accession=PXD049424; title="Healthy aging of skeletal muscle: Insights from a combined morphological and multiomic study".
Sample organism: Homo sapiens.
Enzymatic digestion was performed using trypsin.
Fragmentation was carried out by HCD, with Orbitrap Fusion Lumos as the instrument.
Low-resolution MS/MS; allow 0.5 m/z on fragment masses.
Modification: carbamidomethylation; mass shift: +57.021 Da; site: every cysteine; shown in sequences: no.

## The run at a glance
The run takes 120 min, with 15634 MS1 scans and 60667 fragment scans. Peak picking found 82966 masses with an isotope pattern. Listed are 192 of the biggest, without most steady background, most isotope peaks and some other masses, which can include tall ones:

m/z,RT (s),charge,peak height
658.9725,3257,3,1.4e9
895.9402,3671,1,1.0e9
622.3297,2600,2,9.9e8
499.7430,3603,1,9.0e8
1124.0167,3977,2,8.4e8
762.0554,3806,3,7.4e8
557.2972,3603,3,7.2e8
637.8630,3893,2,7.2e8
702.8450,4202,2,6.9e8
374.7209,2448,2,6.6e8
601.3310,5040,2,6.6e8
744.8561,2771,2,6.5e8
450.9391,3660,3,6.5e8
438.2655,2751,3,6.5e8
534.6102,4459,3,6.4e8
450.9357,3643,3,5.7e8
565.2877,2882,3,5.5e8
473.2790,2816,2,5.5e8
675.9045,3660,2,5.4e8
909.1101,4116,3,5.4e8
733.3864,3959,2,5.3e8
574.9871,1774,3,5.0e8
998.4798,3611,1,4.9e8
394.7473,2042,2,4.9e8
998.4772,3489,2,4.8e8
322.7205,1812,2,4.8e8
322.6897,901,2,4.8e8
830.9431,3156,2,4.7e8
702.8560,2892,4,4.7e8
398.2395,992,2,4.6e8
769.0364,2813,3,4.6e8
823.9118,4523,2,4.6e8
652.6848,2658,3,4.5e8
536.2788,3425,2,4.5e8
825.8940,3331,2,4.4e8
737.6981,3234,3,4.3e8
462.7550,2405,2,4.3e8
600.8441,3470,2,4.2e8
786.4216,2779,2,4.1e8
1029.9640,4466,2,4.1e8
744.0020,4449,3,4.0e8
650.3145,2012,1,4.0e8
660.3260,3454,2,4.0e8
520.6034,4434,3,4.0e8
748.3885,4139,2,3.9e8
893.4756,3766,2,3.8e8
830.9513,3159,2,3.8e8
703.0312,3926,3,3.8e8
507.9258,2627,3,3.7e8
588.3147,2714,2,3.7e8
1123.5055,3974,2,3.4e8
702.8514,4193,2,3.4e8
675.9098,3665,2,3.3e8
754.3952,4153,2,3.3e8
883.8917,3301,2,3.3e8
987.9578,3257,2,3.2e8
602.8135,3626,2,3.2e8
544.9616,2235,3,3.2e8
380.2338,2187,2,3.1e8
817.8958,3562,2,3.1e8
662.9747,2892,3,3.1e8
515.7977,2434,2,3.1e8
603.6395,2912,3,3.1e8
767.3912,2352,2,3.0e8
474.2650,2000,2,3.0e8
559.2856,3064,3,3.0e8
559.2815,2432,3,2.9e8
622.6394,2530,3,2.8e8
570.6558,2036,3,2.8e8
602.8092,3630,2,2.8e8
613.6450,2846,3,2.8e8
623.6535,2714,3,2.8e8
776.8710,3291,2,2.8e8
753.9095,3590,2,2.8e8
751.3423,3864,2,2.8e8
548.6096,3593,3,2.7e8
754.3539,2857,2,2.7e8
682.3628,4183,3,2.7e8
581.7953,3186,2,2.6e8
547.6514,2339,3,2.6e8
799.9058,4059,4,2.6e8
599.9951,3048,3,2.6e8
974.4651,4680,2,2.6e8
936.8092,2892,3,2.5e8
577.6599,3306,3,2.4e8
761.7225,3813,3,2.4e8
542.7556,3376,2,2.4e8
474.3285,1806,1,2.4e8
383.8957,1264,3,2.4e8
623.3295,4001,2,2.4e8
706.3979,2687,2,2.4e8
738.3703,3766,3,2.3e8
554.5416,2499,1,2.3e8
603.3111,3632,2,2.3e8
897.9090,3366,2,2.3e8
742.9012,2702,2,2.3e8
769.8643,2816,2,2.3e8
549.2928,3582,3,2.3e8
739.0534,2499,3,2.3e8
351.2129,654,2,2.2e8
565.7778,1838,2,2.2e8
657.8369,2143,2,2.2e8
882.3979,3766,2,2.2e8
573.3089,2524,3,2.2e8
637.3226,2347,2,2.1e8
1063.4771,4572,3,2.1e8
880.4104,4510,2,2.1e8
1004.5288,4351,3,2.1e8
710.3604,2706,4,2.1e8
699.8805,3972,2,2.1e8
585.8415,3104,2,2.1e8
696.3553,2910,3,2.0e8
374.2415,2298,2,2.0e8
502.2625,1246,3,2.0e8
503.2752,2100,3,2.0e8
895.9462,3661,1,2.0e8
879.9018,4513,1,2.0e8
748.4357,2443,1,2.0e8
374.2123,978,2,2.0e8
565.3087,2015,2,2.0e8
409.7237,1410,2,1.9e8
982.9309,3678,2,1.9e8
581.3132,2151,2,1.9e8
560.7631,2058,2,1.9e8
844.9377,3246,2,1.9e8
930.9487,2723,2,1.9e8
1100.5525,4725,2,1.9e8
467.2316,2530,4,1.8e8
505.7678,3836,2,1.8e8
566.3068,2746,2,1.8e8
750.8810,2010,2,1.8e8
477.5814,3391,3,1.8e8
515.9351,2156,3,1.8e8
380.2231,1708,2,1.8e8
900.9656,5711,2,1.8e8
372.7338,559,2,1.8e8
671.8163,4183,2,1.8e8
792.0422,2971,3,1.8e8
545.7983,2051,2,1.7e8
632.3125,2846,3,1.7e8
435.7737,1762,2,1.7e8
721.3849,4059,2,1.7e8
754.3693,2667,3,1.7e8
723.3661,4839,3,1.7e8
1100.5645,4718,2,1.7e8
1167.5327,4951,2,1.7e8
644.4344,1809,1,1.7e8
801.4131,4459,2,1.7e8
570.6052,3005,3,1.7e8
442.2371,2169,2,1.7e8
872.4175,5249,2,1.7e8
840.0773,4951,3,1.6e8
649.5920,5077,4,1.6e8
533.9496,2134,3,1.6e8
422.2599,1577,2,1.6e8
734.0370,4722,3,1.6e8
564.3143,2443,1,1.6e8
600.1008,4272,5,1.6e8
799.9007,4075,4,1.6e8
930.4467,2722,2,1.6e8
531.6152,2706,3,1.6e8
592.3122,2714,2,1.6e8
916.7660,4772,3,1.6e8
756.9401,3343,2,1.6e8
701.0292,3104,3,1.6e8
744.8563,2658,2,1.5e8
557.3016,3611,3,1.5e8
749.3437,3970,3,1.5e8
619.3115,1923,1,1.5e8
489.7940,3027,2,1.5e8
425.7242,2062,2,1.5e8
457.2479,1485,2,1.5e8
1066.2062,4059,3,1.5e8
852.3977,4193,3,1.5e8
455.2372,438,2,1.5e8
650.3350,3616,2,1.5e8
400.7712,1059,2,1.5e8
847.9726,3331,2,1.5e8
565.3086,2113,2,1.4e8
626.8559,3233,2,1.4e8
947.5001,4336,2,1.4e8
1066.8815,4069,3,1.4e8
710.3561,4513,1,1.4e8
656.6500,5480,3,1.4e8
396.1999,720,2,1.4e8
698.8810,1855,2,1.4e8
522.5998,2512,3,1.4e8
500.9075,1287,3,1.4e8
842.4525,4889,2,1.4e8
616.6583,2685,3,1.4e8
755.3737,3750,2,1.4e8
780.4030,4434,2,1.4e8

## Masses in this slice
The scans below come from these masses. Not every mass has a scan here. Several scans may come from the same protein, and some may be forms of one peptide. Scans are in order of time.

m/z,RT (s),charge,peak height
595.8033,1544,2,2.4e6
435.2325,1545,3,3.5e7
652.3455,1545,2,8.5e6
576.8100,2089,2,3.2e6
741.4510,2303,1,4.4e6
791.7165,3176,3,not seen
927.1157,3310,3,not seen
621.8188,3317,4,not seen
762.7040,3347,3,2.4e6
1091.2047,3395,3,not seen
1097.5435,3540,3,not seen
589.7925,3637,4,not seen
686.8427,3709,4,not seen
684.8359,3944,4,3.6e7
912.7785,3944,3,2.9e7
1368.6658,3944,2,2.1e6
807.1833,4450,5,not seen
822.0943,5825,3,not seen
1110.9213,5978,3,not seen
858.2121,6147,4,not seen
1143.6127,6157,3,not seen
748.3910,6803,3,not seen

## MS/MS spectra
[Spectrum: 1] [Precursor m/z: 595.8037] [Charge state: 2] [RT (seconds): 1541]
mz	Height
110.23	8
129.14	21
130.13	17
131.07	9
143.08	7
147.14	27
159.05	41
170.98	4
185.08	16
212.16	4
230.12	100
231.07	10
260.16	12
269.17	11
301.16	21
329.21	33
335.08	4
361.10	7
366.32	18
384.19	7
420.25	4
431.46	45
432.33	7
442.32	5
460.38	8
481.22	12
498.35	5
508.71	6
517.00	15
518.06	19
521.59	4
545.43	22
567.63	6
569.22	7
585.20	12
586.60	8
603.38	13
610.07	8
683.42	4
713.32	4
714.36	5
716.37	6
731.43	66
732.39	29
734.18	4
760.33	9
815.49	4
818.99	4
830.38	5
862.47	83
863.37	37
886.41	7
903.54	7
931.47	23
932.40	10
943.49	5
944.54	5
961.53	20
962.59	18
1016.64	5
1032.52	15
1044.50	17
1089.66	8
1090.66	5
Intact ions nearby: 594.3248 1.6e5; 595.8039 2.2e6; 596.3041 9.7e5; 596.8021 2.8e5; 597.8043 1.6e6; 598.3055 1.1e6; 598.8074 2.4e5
Annotated peaks: 147.14: y1, 260.16: y2, 731.43: y6, 366.32: y6²⁺, 862.47: y7, 961.53: y8, 481.22: y8²⁺, 1032.52: y9, 517.00: y9²⁺, 1089.66: y10, 545.43: y10²⁺, 159.05: b2, 230.12: b3, 329.21: b4, 460.38: b5, 760.33: b7, 931.47: b9, 1044.50: b10, 129.14: y1-H2O, 714.36: y6-NH3, 943.49: y8-H2O, 212.16: b3-H2O, 442.32: b5-H2O, 301.16: a4, 431.46: y4 or y7²⁺, 110.23: imm(H), 732.39: y6 isotope, 863.37: y7 isotope, 932.40: b9 isotope, 1090.66: y10 isotope
ID: TGAVMHYGNLK
Confidence: near certain
Lower-ranked matches: none close

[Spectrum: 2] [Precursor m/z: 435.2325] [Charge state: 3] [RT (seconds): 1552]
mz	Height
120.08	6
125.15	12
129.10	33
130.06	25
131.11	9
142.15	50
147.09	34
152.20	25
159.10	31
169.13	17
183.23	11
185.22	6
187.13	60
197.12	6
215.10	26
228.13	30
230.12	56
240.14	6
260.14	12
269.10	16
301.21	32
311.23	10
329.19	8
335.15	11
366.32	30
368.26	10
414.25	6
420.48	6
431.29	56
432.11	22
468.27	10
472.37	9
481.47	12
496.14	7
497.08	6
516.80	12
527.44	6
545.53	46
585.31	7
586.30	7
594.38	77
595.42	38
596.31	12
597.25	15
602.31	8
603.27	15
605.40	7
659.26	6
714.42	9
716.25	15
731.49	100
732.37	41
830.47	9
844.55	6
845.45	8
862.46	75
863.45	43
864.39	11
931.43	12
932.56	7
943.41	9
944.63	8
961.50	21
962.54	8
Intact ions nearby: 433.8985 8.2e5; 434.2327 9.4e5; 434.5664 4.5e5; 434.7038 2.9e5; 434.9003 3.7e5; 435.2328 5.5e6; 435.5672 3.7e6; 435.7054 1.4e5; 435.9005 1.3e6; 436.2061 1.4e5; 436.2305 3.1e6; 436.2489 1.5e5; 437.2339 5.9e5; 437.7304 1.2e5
Compared with scan 1, the neutral mass is about 113.08 Da heavier. The two peak together, so the shorter may have broken off the longer in the ion source. Shared peaks include scan 1's y2, y6, y6²⁺, y7, y8, y8²⁺, y9²⁺ and y10²⁺.
Annotated peaks: 147.09: y1, 260.14: y2, 431.29: y4, 594.38: y5, 731.49: y6, 366.32: y6²⁺, 862.46: y7, 961.50: y8, 481.47: y8²⁺, 516.80: y9²⁺, 545.53: y10²⁺, 215.10: b2, 129.10: y1-H2O, 714.42: y6-NH3, 197.12: b2-H2O, 187.13: a2, 432.11: y4 isotope, 595.42: y5 isotope, 732.37: y6 isotope, 863.45: y7 isotope, 962.54: y8 isotope
ID: LTGAVMHYGNLK
Confidence: near certain
Lower-ranked matches: none close

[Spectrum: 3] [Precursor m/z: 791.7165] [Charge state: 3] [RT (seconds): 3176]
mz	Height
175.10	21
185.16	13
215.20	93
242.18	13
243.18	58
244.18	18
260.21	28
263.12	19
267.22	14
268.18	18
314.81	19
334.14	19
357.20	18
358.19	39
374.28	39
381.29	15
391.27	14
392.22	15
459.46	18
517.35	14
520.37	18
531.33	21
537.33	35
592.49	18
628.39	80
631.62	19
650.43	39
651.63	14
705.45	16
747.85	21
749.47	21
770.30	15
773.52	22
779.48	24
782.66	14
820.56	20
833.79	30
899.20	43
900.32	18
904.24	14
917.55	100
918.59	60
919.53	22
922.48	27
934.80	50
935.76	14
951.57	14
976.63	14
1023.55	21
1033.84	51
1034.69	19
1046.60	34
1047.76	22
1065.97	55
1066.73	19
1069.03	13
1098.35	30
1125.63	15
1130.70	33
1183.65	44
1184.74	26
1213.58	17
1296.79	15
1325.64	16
Annotated peaks: no assignments
ID: none found

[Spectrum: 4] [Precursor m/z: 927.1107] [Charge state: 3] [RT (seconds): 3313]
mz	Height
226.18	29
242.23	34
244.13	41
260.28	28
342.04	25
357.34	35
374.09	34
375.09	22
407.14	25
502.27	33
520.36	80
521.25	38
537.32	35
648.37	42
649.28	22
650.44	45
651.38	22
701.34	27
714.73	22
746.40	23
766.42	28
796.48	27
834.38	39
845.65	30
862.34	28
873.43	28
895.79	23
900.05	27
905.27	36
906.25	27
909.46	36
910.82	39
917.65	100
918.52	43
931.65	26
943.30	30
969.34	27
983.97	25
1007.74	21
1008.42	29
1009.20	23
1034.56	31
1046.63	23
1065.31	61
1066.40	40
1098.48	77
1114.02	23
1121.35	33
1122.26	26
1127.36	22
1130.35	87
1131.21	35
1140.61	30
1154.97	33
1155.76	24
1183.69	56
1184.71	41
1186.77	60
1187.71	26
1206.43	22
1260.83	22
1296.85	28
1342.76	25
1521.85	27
Annotated peaks: no assignments
ID: no reliable match

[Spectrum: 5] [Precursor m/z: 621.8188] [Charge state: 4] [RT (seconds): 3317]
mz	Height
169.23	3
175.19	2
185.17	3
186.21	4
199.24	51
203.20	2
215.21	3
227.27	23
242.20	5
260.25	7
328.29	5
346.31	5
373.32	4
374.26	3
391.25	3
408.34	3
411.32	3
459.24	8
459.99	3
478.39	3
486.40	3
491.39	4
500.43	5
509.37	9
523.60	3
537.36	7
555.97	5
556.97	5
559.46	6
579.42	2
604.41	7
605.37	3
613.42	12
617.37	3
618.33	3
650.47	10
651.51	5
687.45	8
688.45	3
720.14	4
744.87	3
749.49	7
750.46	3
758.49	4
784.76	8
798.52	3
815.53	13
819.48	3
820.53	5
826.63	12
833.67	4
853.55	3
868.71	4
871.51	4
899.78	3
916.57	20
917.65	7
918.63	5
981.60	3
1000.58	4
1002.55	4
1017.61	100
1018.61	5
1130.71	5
Annotated peaks: 260.25: y2, 537.36: y4, 650.47: y5, 749.49: y6, 820.53: y7, 833.67: y14²⁺, 186.21: b3²⁺, 486.40: b4, 617.37: b5, 819.48: b7, 750.46: y6 isotope
ID: KIEDMAMMTHLHEPAVLYNLK
Confidence: near certain
Lower-ranked matches: none close

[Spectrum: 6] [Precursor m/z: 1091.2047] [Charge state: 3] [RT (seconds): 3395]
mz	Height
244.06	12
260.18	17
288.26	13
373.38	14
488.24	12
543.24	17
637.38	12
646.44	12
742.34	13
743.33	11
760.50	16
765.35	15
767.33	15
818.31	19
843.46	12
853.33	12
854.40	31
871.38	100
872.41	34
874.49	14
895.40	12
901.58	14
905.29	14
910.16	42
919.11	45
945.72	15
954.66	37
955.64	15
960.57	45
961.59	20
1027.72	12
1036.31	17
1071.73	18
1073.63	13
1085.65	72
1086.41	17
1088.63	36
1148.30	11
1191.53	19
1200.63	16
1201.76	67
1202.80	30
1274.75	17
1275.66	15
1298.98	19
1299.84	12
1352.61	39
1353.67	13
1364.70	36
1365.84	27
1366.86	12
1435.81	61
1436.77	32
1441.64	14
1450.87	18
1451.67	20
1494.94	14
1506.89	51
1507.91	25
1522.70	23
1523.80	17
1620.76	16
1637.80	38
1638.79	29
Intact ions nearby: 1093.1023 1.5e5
Annotated peaks: 260.18: y2, 373.38: y3, 488.24: y4, 646.44: y6, 760.50: y7, 960.57: y9, 1088.63: y10, 1201.76: y11, 1364.70: y12, 1435.81: y13, 1506.89: y14, 818.31: y15²⁺, 543.24: b4, 742.34: b6, 871.38: b7, 1352.61: b12, 1451.67: b13, 1522.70: b14, 1637.80: b15, 919.11: b17²⁺, 954.66: b18²⁺, 1036.31: b19²⁺, 905.29: b25³⁺, 853.33: b7-H2O, 854.40: b7-NH3, 874.49: b16-H2O²⁺, 843.46: a7, 910.16: b17-H2O²⁺ or y26³⁺, 872.41: b7 isotope, 961.59: y9 isotope, 1202.80: y11 isotope, 1353.67: b12 isotope, 1365.84: y12 isotope, 1436.77: y13 isotope, 1507.91: y14 isotope, 1523.80: b14 isotope, 1638.79: b15 isotope
ID: QREEQAEPD(-h2o)GTEVADKAAYLQSLNSADLLK
Confidence: long shot
Lower-ranked matches: QREEQAEPDGTEVAD(-h2o)KAAYLQSLNSADLLK (long shot); QREEQAEPDGT(-h2o)EVADKAAYLQSLNSADLLK (long shot); QREEQAEPDGTE(-h2o)VADKAAYLQSLNSADLLK (long shot)
Too few site-determining ions to place the modification firmly.

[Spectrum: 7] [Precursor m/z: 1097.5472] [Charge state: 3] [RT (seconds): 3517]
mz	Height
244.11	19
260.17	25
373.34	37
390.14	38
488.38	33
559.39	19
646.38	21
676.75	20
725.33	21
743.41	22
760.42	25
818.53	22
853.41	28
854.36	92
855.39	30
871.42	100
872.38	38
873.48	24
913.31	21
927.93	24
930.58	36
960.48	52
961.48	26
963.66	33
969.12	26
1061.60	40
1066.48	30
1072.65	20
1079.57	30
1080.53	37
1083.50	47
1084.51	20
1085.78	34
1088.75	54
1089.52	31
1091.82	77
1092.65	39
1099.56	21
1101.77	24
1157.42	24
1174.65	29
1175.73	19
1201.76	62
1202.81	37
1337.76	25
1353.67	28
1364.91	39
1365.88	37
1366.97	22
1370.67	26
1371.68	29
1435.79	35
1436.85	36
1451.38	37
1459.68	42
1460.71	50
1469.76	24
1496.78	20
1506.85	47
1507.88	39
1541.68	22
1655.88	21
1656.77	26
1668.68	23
Annotated peaks: 260.17: y2, 373.34: y3, 488.38: y4, 559.39: y5, 646.38: y6, 760.42: y7, 1088.75: y10, 1201.76: y11, 1364.91: y12, 1435.79: y13, 1506.85: y14, 871.42: b7, 1083.50: b9, 1370.67: b12, 1469.76: b13, 1655.88: b15, 927.93: b17²⁺, 963.66: b18²⁺, 1101.77: b20²⁺, 743.41: y7-NH3, 725.33: b6-NH3, 853.41: b7-H2O, 854.36: b7-NH3, 1066.48: b9-NH3, 1353.67: b12-NH3, 960.48: y9 or y18²⁺, 855.39: b7-NH3 isotope, 872.38: b7 isotope, 1084.51: b9 isotope, 1202.81: y11 isotope, 1365.88: y12 isotope, 1436.85: y13 isotope, 1507.88: y14 isotope, 1656.77: b15 isotope
ID: QREEQAEPDGTEVADKAAYLQSLNSADLLK picked at isotope +1
Confidence: likely
Lower-ranked matches: QREEQAEPDGTEVADKAAYLQ(deam)SLNSADLLK (long shot)
The extra dalton could be deamidation or an isotope peak.

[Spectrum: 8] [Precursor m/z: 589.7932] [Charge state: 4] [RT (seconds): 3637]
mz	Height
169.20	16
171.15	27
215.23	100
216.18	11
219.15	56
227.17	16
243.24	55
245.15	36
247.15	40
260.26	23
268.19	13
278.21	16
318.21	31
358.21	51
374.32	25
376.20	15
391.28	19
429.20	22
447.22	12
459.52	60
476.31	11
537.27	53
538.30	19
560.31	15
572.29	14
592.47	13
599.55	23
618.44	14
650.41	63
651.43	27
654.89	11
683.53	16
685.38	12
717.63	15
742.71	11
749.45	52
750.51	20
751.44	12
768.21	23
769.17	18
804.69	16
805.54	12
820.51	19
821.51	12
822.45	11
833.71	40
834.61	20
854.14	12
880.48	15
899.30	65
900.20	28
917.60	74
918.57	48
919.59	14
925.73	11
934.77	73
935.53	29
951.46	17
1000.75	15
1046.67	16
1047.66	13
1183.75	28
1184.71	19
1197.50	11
Against scan 5, the neutral mass is about 128.10 Da lighter. Shared peaks include that scan's y2, y4, y5, y6, y7 and y14²⁺. Shifted by that mass: that scan's b4 to 358.21 (b3 here).
Annotated peaks: 260.26: y2, 374.32: y3, 537.27: y4, 650.41: y5, 749.45: y6, 820.51: y7, 917.60: y8, 459.52: y8²⁺, 1046.67: y9, 1183.75: y10, 592.47: y10²⁺, 717.63: y12²⁺, 768.21: y13²⁺, 833.71: y14²⁺, 899.30: y15²⁺, 934.77: y16²⁺, 243.24: b2, 358.21: b3, 560.31: b5, 804.69: b14²⁺, 854.14: b15²⁺, 215.23: a2, 538.30: y4 isotope, 651.43: y5 isotope, 750.51: y6 isotope, 821.51: y7 isotope, 918.57: y8 isotope, 1047.66: y9 isotope, 1184.71: y10 isotope
ID: IEDMAMMTHLHEPAVLYNLK
Confidence: near certain
Lower-ranked matches: none close

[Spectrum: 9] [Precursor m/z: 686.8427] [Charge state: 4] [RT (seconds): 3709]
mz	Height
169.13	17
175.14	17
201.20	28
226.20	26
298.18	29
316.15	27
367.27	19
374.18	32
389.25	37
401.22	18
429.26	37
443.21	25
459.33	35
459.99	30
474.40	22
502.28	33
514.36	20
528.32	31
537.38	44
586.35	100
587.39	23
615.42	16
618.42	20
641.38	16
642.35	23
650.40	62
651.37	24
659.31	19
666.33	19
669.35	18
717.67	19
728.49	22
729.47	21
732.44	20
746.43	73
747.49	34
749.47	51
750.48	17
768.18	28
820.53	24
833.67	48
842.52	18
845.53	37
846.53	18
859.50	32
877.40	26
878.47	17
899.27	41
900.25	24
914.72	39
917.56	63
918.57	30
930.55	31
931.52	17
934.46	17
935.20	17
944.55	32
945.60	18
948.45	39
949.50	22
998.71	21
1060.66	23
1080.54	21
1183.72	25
Compared with scan 5, the neutral mass is about 260.10 Da heavier. Recurring here: scan 5's y4, y5, y6, y7 and y14²⁺. Shifted by that mass, divided by the ion's charge: scan 5's b3²⁺ to 316.15 (b5²⁺ here), b4 to 746.43 (b6 here), b5 to 877.40 (b7 here).
Annotated peaks: 374.18: y3, 537.38: y4, 650.40: y5, 749.47: y6, 820.53: y7, 917.56: y8, 459.33: y8²⁺, 1183.72: y10, 717.67: y12²⁺, 768.18: y13²⁺, 833.67: y14²⁺, 899.27: y15²⁺, 934.46: y16²⁺, 389.25: b3, 502.28: b4, 316.15: b5²⁺, 746.43: b6, 877.40: b7, 948.45: b8, 914.72: b15²⁺, 998.71: b17²⁺, 732.44: y6-NH3, 651.37: y5 isotope, 747.49: b6 isotope, 750.48: y6 isotope, 878.47: b7 isotope, 918.57: y8 isotope, 949.50: b8 isotope
ID: YD(-h2o)KIEDMAMMTHLHEPAVLYNLK
Confidence: toss-up
Lower-ranked matches: YDKIED(-h2o)MAMMTHLHEPAVLYNLK (long shot); YDKIE(-h2o)DMAMMTHLHEPAVLYNLK (long shot)
Too few site-determining ions to place the modification firmly.

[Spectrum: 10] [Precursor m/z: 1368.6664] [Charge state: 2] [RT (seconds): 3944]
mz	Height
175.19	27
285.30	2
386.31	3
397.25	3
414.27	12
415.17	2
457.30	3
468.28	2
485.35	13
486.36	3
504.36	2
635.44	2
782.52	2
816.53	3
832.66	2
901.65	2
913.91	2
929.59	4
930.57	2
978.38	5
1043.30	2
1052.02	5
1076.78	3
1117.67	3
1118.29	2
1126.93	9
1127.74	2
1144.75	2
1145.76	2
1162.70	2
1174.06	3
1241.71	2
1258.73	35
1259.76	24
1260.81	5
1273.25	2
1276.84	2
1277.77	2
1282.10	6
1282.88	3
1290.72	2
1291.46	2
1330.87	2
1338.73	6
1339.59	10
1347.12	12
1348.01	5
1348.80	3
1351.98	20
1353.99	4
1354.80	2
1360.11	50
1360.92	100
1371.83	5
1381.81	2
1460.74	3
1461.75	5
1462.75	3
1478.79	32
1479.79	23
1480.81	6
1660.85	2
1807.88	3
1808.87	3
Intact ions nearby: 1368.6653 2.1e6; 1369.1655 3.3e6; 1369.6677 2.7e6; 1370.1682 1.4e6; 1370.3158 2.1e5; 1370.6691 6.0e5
Annotated peaks: 175.19: y1, 504.36: y4, 635.44: y5, 782.52: y6, 1144.75: y9, 1258.73: y10, 1660.85: y14, 1807.88: y15, 1126.93: y19²⁺, 1290.72: y22²⁺, 285.30: b2, 414.27: b3, 485.35: b4, 816.53: b7, 929.59: b8, 1076.78: b9, 1276.84: b11, 1478.79: b13, 1241.71: y10-NH3, 397.25: b3-NH3, 468.28: b4-NH3, 1461.75: b13-NH3, 1808.87: b16-H2O, 386.31: a3, 457.30: a4, 901.65: a8, 1360.11: p-H2O²⁺, 415.17: b3 isotope, 930.57: b8 isotope, 1277.77: b11 isotope, 1462.75: b13-NH3 isotope, 1479.79: b13 isotope
ID: RQEAPPHIFSISDNAYQFMLTDR
Confidence: near certain
Lower-ranked matches: none close

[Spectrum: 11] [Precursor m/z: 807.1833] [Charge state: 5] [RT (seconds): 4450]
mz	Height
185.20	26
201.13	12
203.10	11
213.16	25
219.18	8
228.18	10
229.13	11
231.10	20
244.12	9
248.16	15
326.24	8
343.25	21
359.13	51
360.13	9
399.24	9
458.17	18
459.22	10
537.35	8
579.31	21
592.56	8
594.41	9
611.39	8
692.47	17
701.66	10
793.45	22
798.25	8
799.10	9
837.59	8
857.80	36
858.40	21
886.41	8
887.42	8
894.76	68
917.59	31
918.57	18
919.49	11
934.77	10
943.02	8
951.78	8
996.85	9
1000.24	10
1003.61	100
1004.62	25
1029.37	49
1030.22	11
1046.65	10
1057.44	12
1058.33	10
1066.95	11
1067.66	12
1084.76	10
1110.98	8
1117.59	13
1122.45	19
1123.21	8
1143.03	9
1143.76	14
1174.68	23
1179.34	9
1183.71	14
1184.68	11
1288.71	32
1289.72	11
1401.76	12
Annotated peaks: 537.35: y4, 917.59: y8, 1046.65: y9, 1183.71: y10, 592.56: y10²⁺, 934.77: y16²⁺, 1000.24: y17²⁺, 1057.44: y18²⁺, 1110.98: y28³⁺, 231.10: b2, 359.13: b3, 458.17: b4, 213.16: b2-H2O, 886.41: b15-H2O²⁺, 203.10: a2, 360.13: b3 isotope, 918.57: y8 isotope, 1184.68: y10 isotope
ID: DDQVFPMN(deam)PPKYDKIEDMAMMTHLHEPAVLYNLK
Confidence: long shot
Lower-ranked matches: DDQVFPMNPPKYDKIEDMAMMTHLHEPAVLYNLK picked at isotope +1 (long shot)

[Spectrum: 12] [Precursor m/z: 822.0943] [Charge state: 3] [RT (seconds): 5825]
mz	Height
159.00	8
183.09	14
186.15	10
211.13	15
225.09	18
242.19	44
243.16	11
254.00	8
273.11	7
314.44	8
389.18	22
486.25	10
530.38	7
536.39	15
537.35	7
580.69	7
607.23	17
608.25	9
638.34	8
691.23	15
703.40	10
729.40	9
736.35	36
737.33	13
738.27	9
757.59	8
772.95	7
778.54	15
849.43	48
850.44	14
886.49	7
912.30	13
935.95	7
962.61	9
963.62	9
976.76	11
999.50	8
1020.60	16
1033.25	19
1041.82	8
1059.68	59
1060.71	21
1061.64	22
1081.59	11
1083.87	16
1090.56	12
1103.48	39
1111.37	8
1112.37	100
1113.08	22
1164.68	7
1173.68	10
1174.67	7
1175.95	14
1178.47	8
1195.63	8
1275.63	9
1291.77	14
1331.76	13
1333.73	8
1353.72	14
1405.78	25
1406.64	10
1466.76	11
Annotated peaks: no assignments
ID: no confident match

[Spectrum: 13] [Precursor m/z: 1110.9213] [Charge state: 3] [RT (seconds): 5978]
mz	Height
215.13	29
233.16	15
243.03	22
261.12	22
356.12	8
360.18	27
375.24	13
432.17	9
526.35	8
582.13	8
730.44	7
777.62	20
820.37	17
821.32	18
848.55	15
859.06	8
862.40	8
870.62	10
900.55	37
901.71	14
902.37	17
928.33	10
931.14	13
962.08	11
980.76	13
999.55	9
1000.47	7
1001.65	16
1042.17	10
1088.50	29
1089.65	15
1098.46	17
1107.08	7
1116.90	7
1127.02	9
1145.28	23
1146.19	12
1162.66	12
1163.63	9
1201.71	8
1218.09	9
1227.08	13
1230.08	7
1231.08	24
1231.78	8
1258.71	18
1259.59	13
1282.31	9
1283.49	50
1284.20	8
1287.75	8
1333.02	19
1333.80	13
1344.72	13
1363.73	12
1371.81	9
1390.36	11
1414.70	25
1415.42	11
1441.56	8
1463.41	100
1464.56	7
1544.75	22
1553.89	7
Annotated peaks: 375.24: y3, 432.17: y4, 900.55: y8, 1001.65: y9, 1088.50: y10, 1201.71: y11, 1258.71: y12, 1371.81: y13, 1098.46: y20²⁺, 1162.66: y21²⁺, 1227.08: y22²⁺, 1283.49: y23²⁺, 1414.70: y25²⁺, 1463.41: y26²⁺, 1544.75: y27²⁺, 243.03: b2, 859.06: b14²⁺, 980.76: b16²⁺, 1231.78: b10-H2O, 215.13: a2, 901.71: y8 isotope, 1089.65: y10 isotope, 1259.59: y12 isotope
ID: EIYPYVIQ(deam)ELRPTLNELGISTPEELGLDK
Confidence: toss-up
Lower-ranked matches: EIYPYVIQELRPTLN(deam)ELGISTPEELGLDK (long shot)
Too few site-determining ions to place the modification firmly.

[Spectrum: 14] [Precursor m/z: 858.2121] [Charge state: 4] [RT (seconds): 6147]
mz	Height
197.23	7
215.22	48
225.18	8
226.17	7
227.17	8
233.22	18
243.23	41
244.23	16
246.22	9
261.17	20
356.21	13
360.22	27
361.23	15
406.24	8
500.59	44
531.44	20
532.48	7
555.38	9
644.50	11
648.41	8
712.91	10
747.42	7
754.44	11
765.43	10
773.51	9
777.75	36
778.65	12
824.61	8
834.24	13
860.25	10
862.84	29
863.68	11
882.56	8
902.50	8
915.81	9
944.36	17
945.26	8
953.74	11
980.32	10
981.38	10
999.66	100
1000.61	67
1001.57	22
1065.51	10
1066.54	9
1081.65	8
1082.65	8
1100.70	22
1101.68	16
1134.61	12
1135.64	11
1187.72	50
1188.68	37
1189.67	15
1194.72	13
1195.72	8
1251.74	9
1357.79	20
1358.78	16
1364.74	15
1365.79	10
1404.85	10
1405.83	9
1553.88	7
Annotated peaks: 246.22: y2, 531.44: y5, 644.50: y6, 773.51: y7, 902.50: y8, 999.66: y9, 500.59: y9²⁺, 1100.70: y10, 1187.72: y11, 1357.79: y13, 243.23: b2, 406.24: b3, 765.43: b6, 1404.85: b11, 915.81: b15²⁺, 980.32: b16²⁺, 1065.51: b18²⁺, 225.18: b2-H2O, 648.41: b5-H2O, 747.42: b6-H2O, 215.22: a2, 532.48: y5 isotope, 1000.61: y9 isotope, 1101.68: y10 isotope, 1188.68: y11 isotope, 1358.78: y13 isotope, 1405.83: b11 isotope
ID: EIYPYVIQELRPTLNELGISTPEELGLDKV picked at isotope +1
Confidence: likely
Lower-ranked matches: none close

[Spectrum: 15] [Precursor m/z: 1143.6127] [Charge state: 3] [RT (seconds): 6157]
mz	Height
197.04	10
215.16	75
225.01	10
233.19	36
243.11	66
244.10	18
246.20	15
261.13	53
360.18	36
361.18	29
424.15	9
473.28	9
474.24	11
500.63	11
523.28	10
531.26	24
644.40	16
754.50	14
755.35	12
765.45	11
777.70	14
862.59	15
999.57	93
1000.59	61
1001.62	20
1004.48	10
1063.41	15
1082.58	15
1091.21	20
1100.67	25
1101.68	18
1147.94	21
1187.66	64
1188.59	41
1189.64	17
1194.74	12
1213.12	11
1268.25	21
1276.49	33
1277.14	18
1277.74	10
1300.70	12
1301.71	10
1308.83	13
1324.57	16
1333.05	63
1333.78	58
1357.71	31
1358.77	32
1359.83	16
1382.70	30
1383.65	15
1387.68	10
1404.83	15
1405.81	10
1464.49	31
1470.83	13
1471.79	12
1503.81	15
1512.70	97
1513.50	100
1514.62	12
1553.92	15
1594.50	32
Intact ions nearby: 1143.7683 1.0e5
Annotated peaks: 246.20: y2, 361.18: y3, 474.24: y4, 531.26: y5, 644.40: y6, 999.57: y9, 1100.67: y10, 1187.66: y11, 1300.70: y12, 1357.71: y13, 1470.83: y14, 1091.21: y20²⁺, 1147.94: y21²⁺, 1276.49: y23²⁺, 1333.05: y24²⁺, 1382.70: y25²⁺, 1512.70: y27²⁺, 243.11: b2, 765.45: b6, 1404.83: b11, 1387.68: b11-NH3, 215.16: a2, 1004.48: y19-NH3²⁺ or y19-H2O²⁺, 1503.81: y27-NH3²⁺ or y27-H2O²⁺, 1000.59: y9 isotope, 1101.68: y10 isotope, 1188.59: y11 isotope, 1301.71: y12 isotope, 1358.77: y13 isotope, 1405.81: b11 isotope, 1471.79: y14 isotope
ID: EIYPYVIQELRPTLNELGISTPEELGLDKV
Confidence: near certain
Lower-ranked matches: none close

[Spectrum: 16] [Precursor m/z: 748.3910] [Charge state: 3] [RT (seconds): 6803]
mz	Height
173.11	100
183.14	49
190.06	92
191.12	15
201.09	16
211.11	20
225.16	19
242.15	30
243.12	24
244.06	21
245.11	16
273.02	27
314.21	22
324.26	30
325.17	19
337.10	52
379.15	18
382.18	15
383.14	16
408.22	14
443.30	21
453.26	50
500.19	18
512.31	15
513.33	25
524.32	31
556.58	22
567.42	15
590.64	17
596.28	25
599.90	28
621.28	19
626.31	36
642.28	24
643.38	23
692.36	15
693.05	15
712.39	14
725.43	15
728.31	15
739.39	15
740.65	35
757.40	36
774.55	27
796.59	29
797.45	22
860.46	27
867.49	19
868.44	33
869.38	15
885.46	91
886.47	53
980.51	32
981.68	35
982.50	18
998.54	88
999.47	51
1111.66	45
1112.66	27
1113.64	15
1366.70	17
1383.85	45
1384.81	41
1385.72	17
Annotated peaks: 190.06: y2, 337.10: y3, 408.22: y4, 860.46: y8, 242.15: b2, 513.33: b5, 642.28: b6, 757.40: b7, 885.46: b8, 998.54: b9, 1111.66: b10, 556.58: b10²⁺, 599.90: b11²⁺, 1383.85: b13, 692.36: b13²⁺, 740.65: b14²⁺, 173.11: y2-NH3, 225.16: b2-NH3, 382.18: b4-H2O, 383.14: b4-NH3, 739.39: b7-H2O, 867.49: b8-H2O, 868.44: b8-NH3, 980.51: b9-H2O, 626.31: b12-H2O²⁺, 1366.70: b13-NH3, 869.38: b8-NH3 isotope, 886.47: b8 isotope, 999.47: b9 isotope, 1112.66: b10 isotope, 1384.81: b13 isotope
ID: IQGTLEDQIISANPLLEAFGN
Confidence: near certain
Lower-ranked matches: none close

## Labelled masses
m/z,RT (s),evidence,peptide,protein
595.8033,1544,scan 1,TGAVMHYGNLK,MYH2
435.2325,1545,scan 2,LTGAVMHYGNLK,MYH2
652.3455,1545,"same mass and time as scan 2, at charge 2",LTGAVMHYGNLK,MYH2
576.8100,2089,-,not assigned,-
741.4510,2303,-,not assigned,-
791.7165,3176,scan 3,not assigned,-
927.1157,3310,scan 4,not assigned,-
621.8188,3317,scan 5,KIEDMAMMTHLHEPAVLYNLK,MYH2 (or a close relative)
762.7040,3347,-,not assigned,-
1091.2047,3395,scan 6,QREEQAEPD(-h2o)GTEVADKAAYLQSLNSADLLK (site uncertain),MYH2 (or a close relative)
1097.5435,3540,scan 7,QREEQAEPDGTEVADKAAYLQSLNSADLLK picked at isotope +1 (uncertain),MYH2 (or a close relative)
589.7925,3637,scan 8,IEDMAMMTHLHEPAVLYNLK,MYH2 (or a close relative)
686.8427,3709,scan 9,YD(-h2o)KIEDMAMMTHLHEPAVLYNLK (site uncertain),MYH2 (or a close relative)
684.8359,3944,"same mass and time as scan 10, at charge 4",RQEAPPHIFSISDNAYQFMLTDR,MYH2 (or a close relative)
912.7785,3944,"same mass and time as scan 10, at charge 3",RQEAPPHIFSISDNAYQFMLTDR,MYH2 (or a close relative)
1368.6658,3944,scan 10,RQEAPPHIFSISDNAYQFMLTDR,MYH2 (or a close relative)
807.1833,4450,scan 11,DDQVFPMN(deam)PPKYDKIEDMAMMTHLHEPAVLYNLK (only a guess),"MYH2 (or a close relative), if the peptide is right"
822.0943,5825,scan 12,not assigned,-
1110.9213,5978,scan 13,EIYPYVIQ(deam)ELRPTLNELGISTPEELGLDK (site uncertain),COX5A
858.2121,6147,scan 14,EIYPYVIQELRPTLNELGISTPEELGLDKV picked at isotope +1 (uncertain),"COX5A, if the peptide is right"
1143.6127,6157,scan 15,EIYPYVIQELRPTLNELGISTPEELGLDKV,COX5A
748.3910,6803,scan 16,IQGTLEDQIISANPLLEAFGN,MYH2

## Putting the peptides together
- Scans 1, 2, 5, 6, 7, 8, 9, 10 and 16: 8 peptides of Myosin-2 (MYH2, Q9UKX2). These scans cover residues 85-107, 148-170, 215-235, 355-366 and 371-400 of its 1941 residues. 5 of the peptides could also come from a close relative. Scan 11 may belong here too.
- Scans 13 and 15: 2 peptides of Cytochrome c oxidase subunit 5A, mitochondrial (COX5A, P20674). These scans cover residues 121-150 of its 150 residues. Scan 14 may belong here too.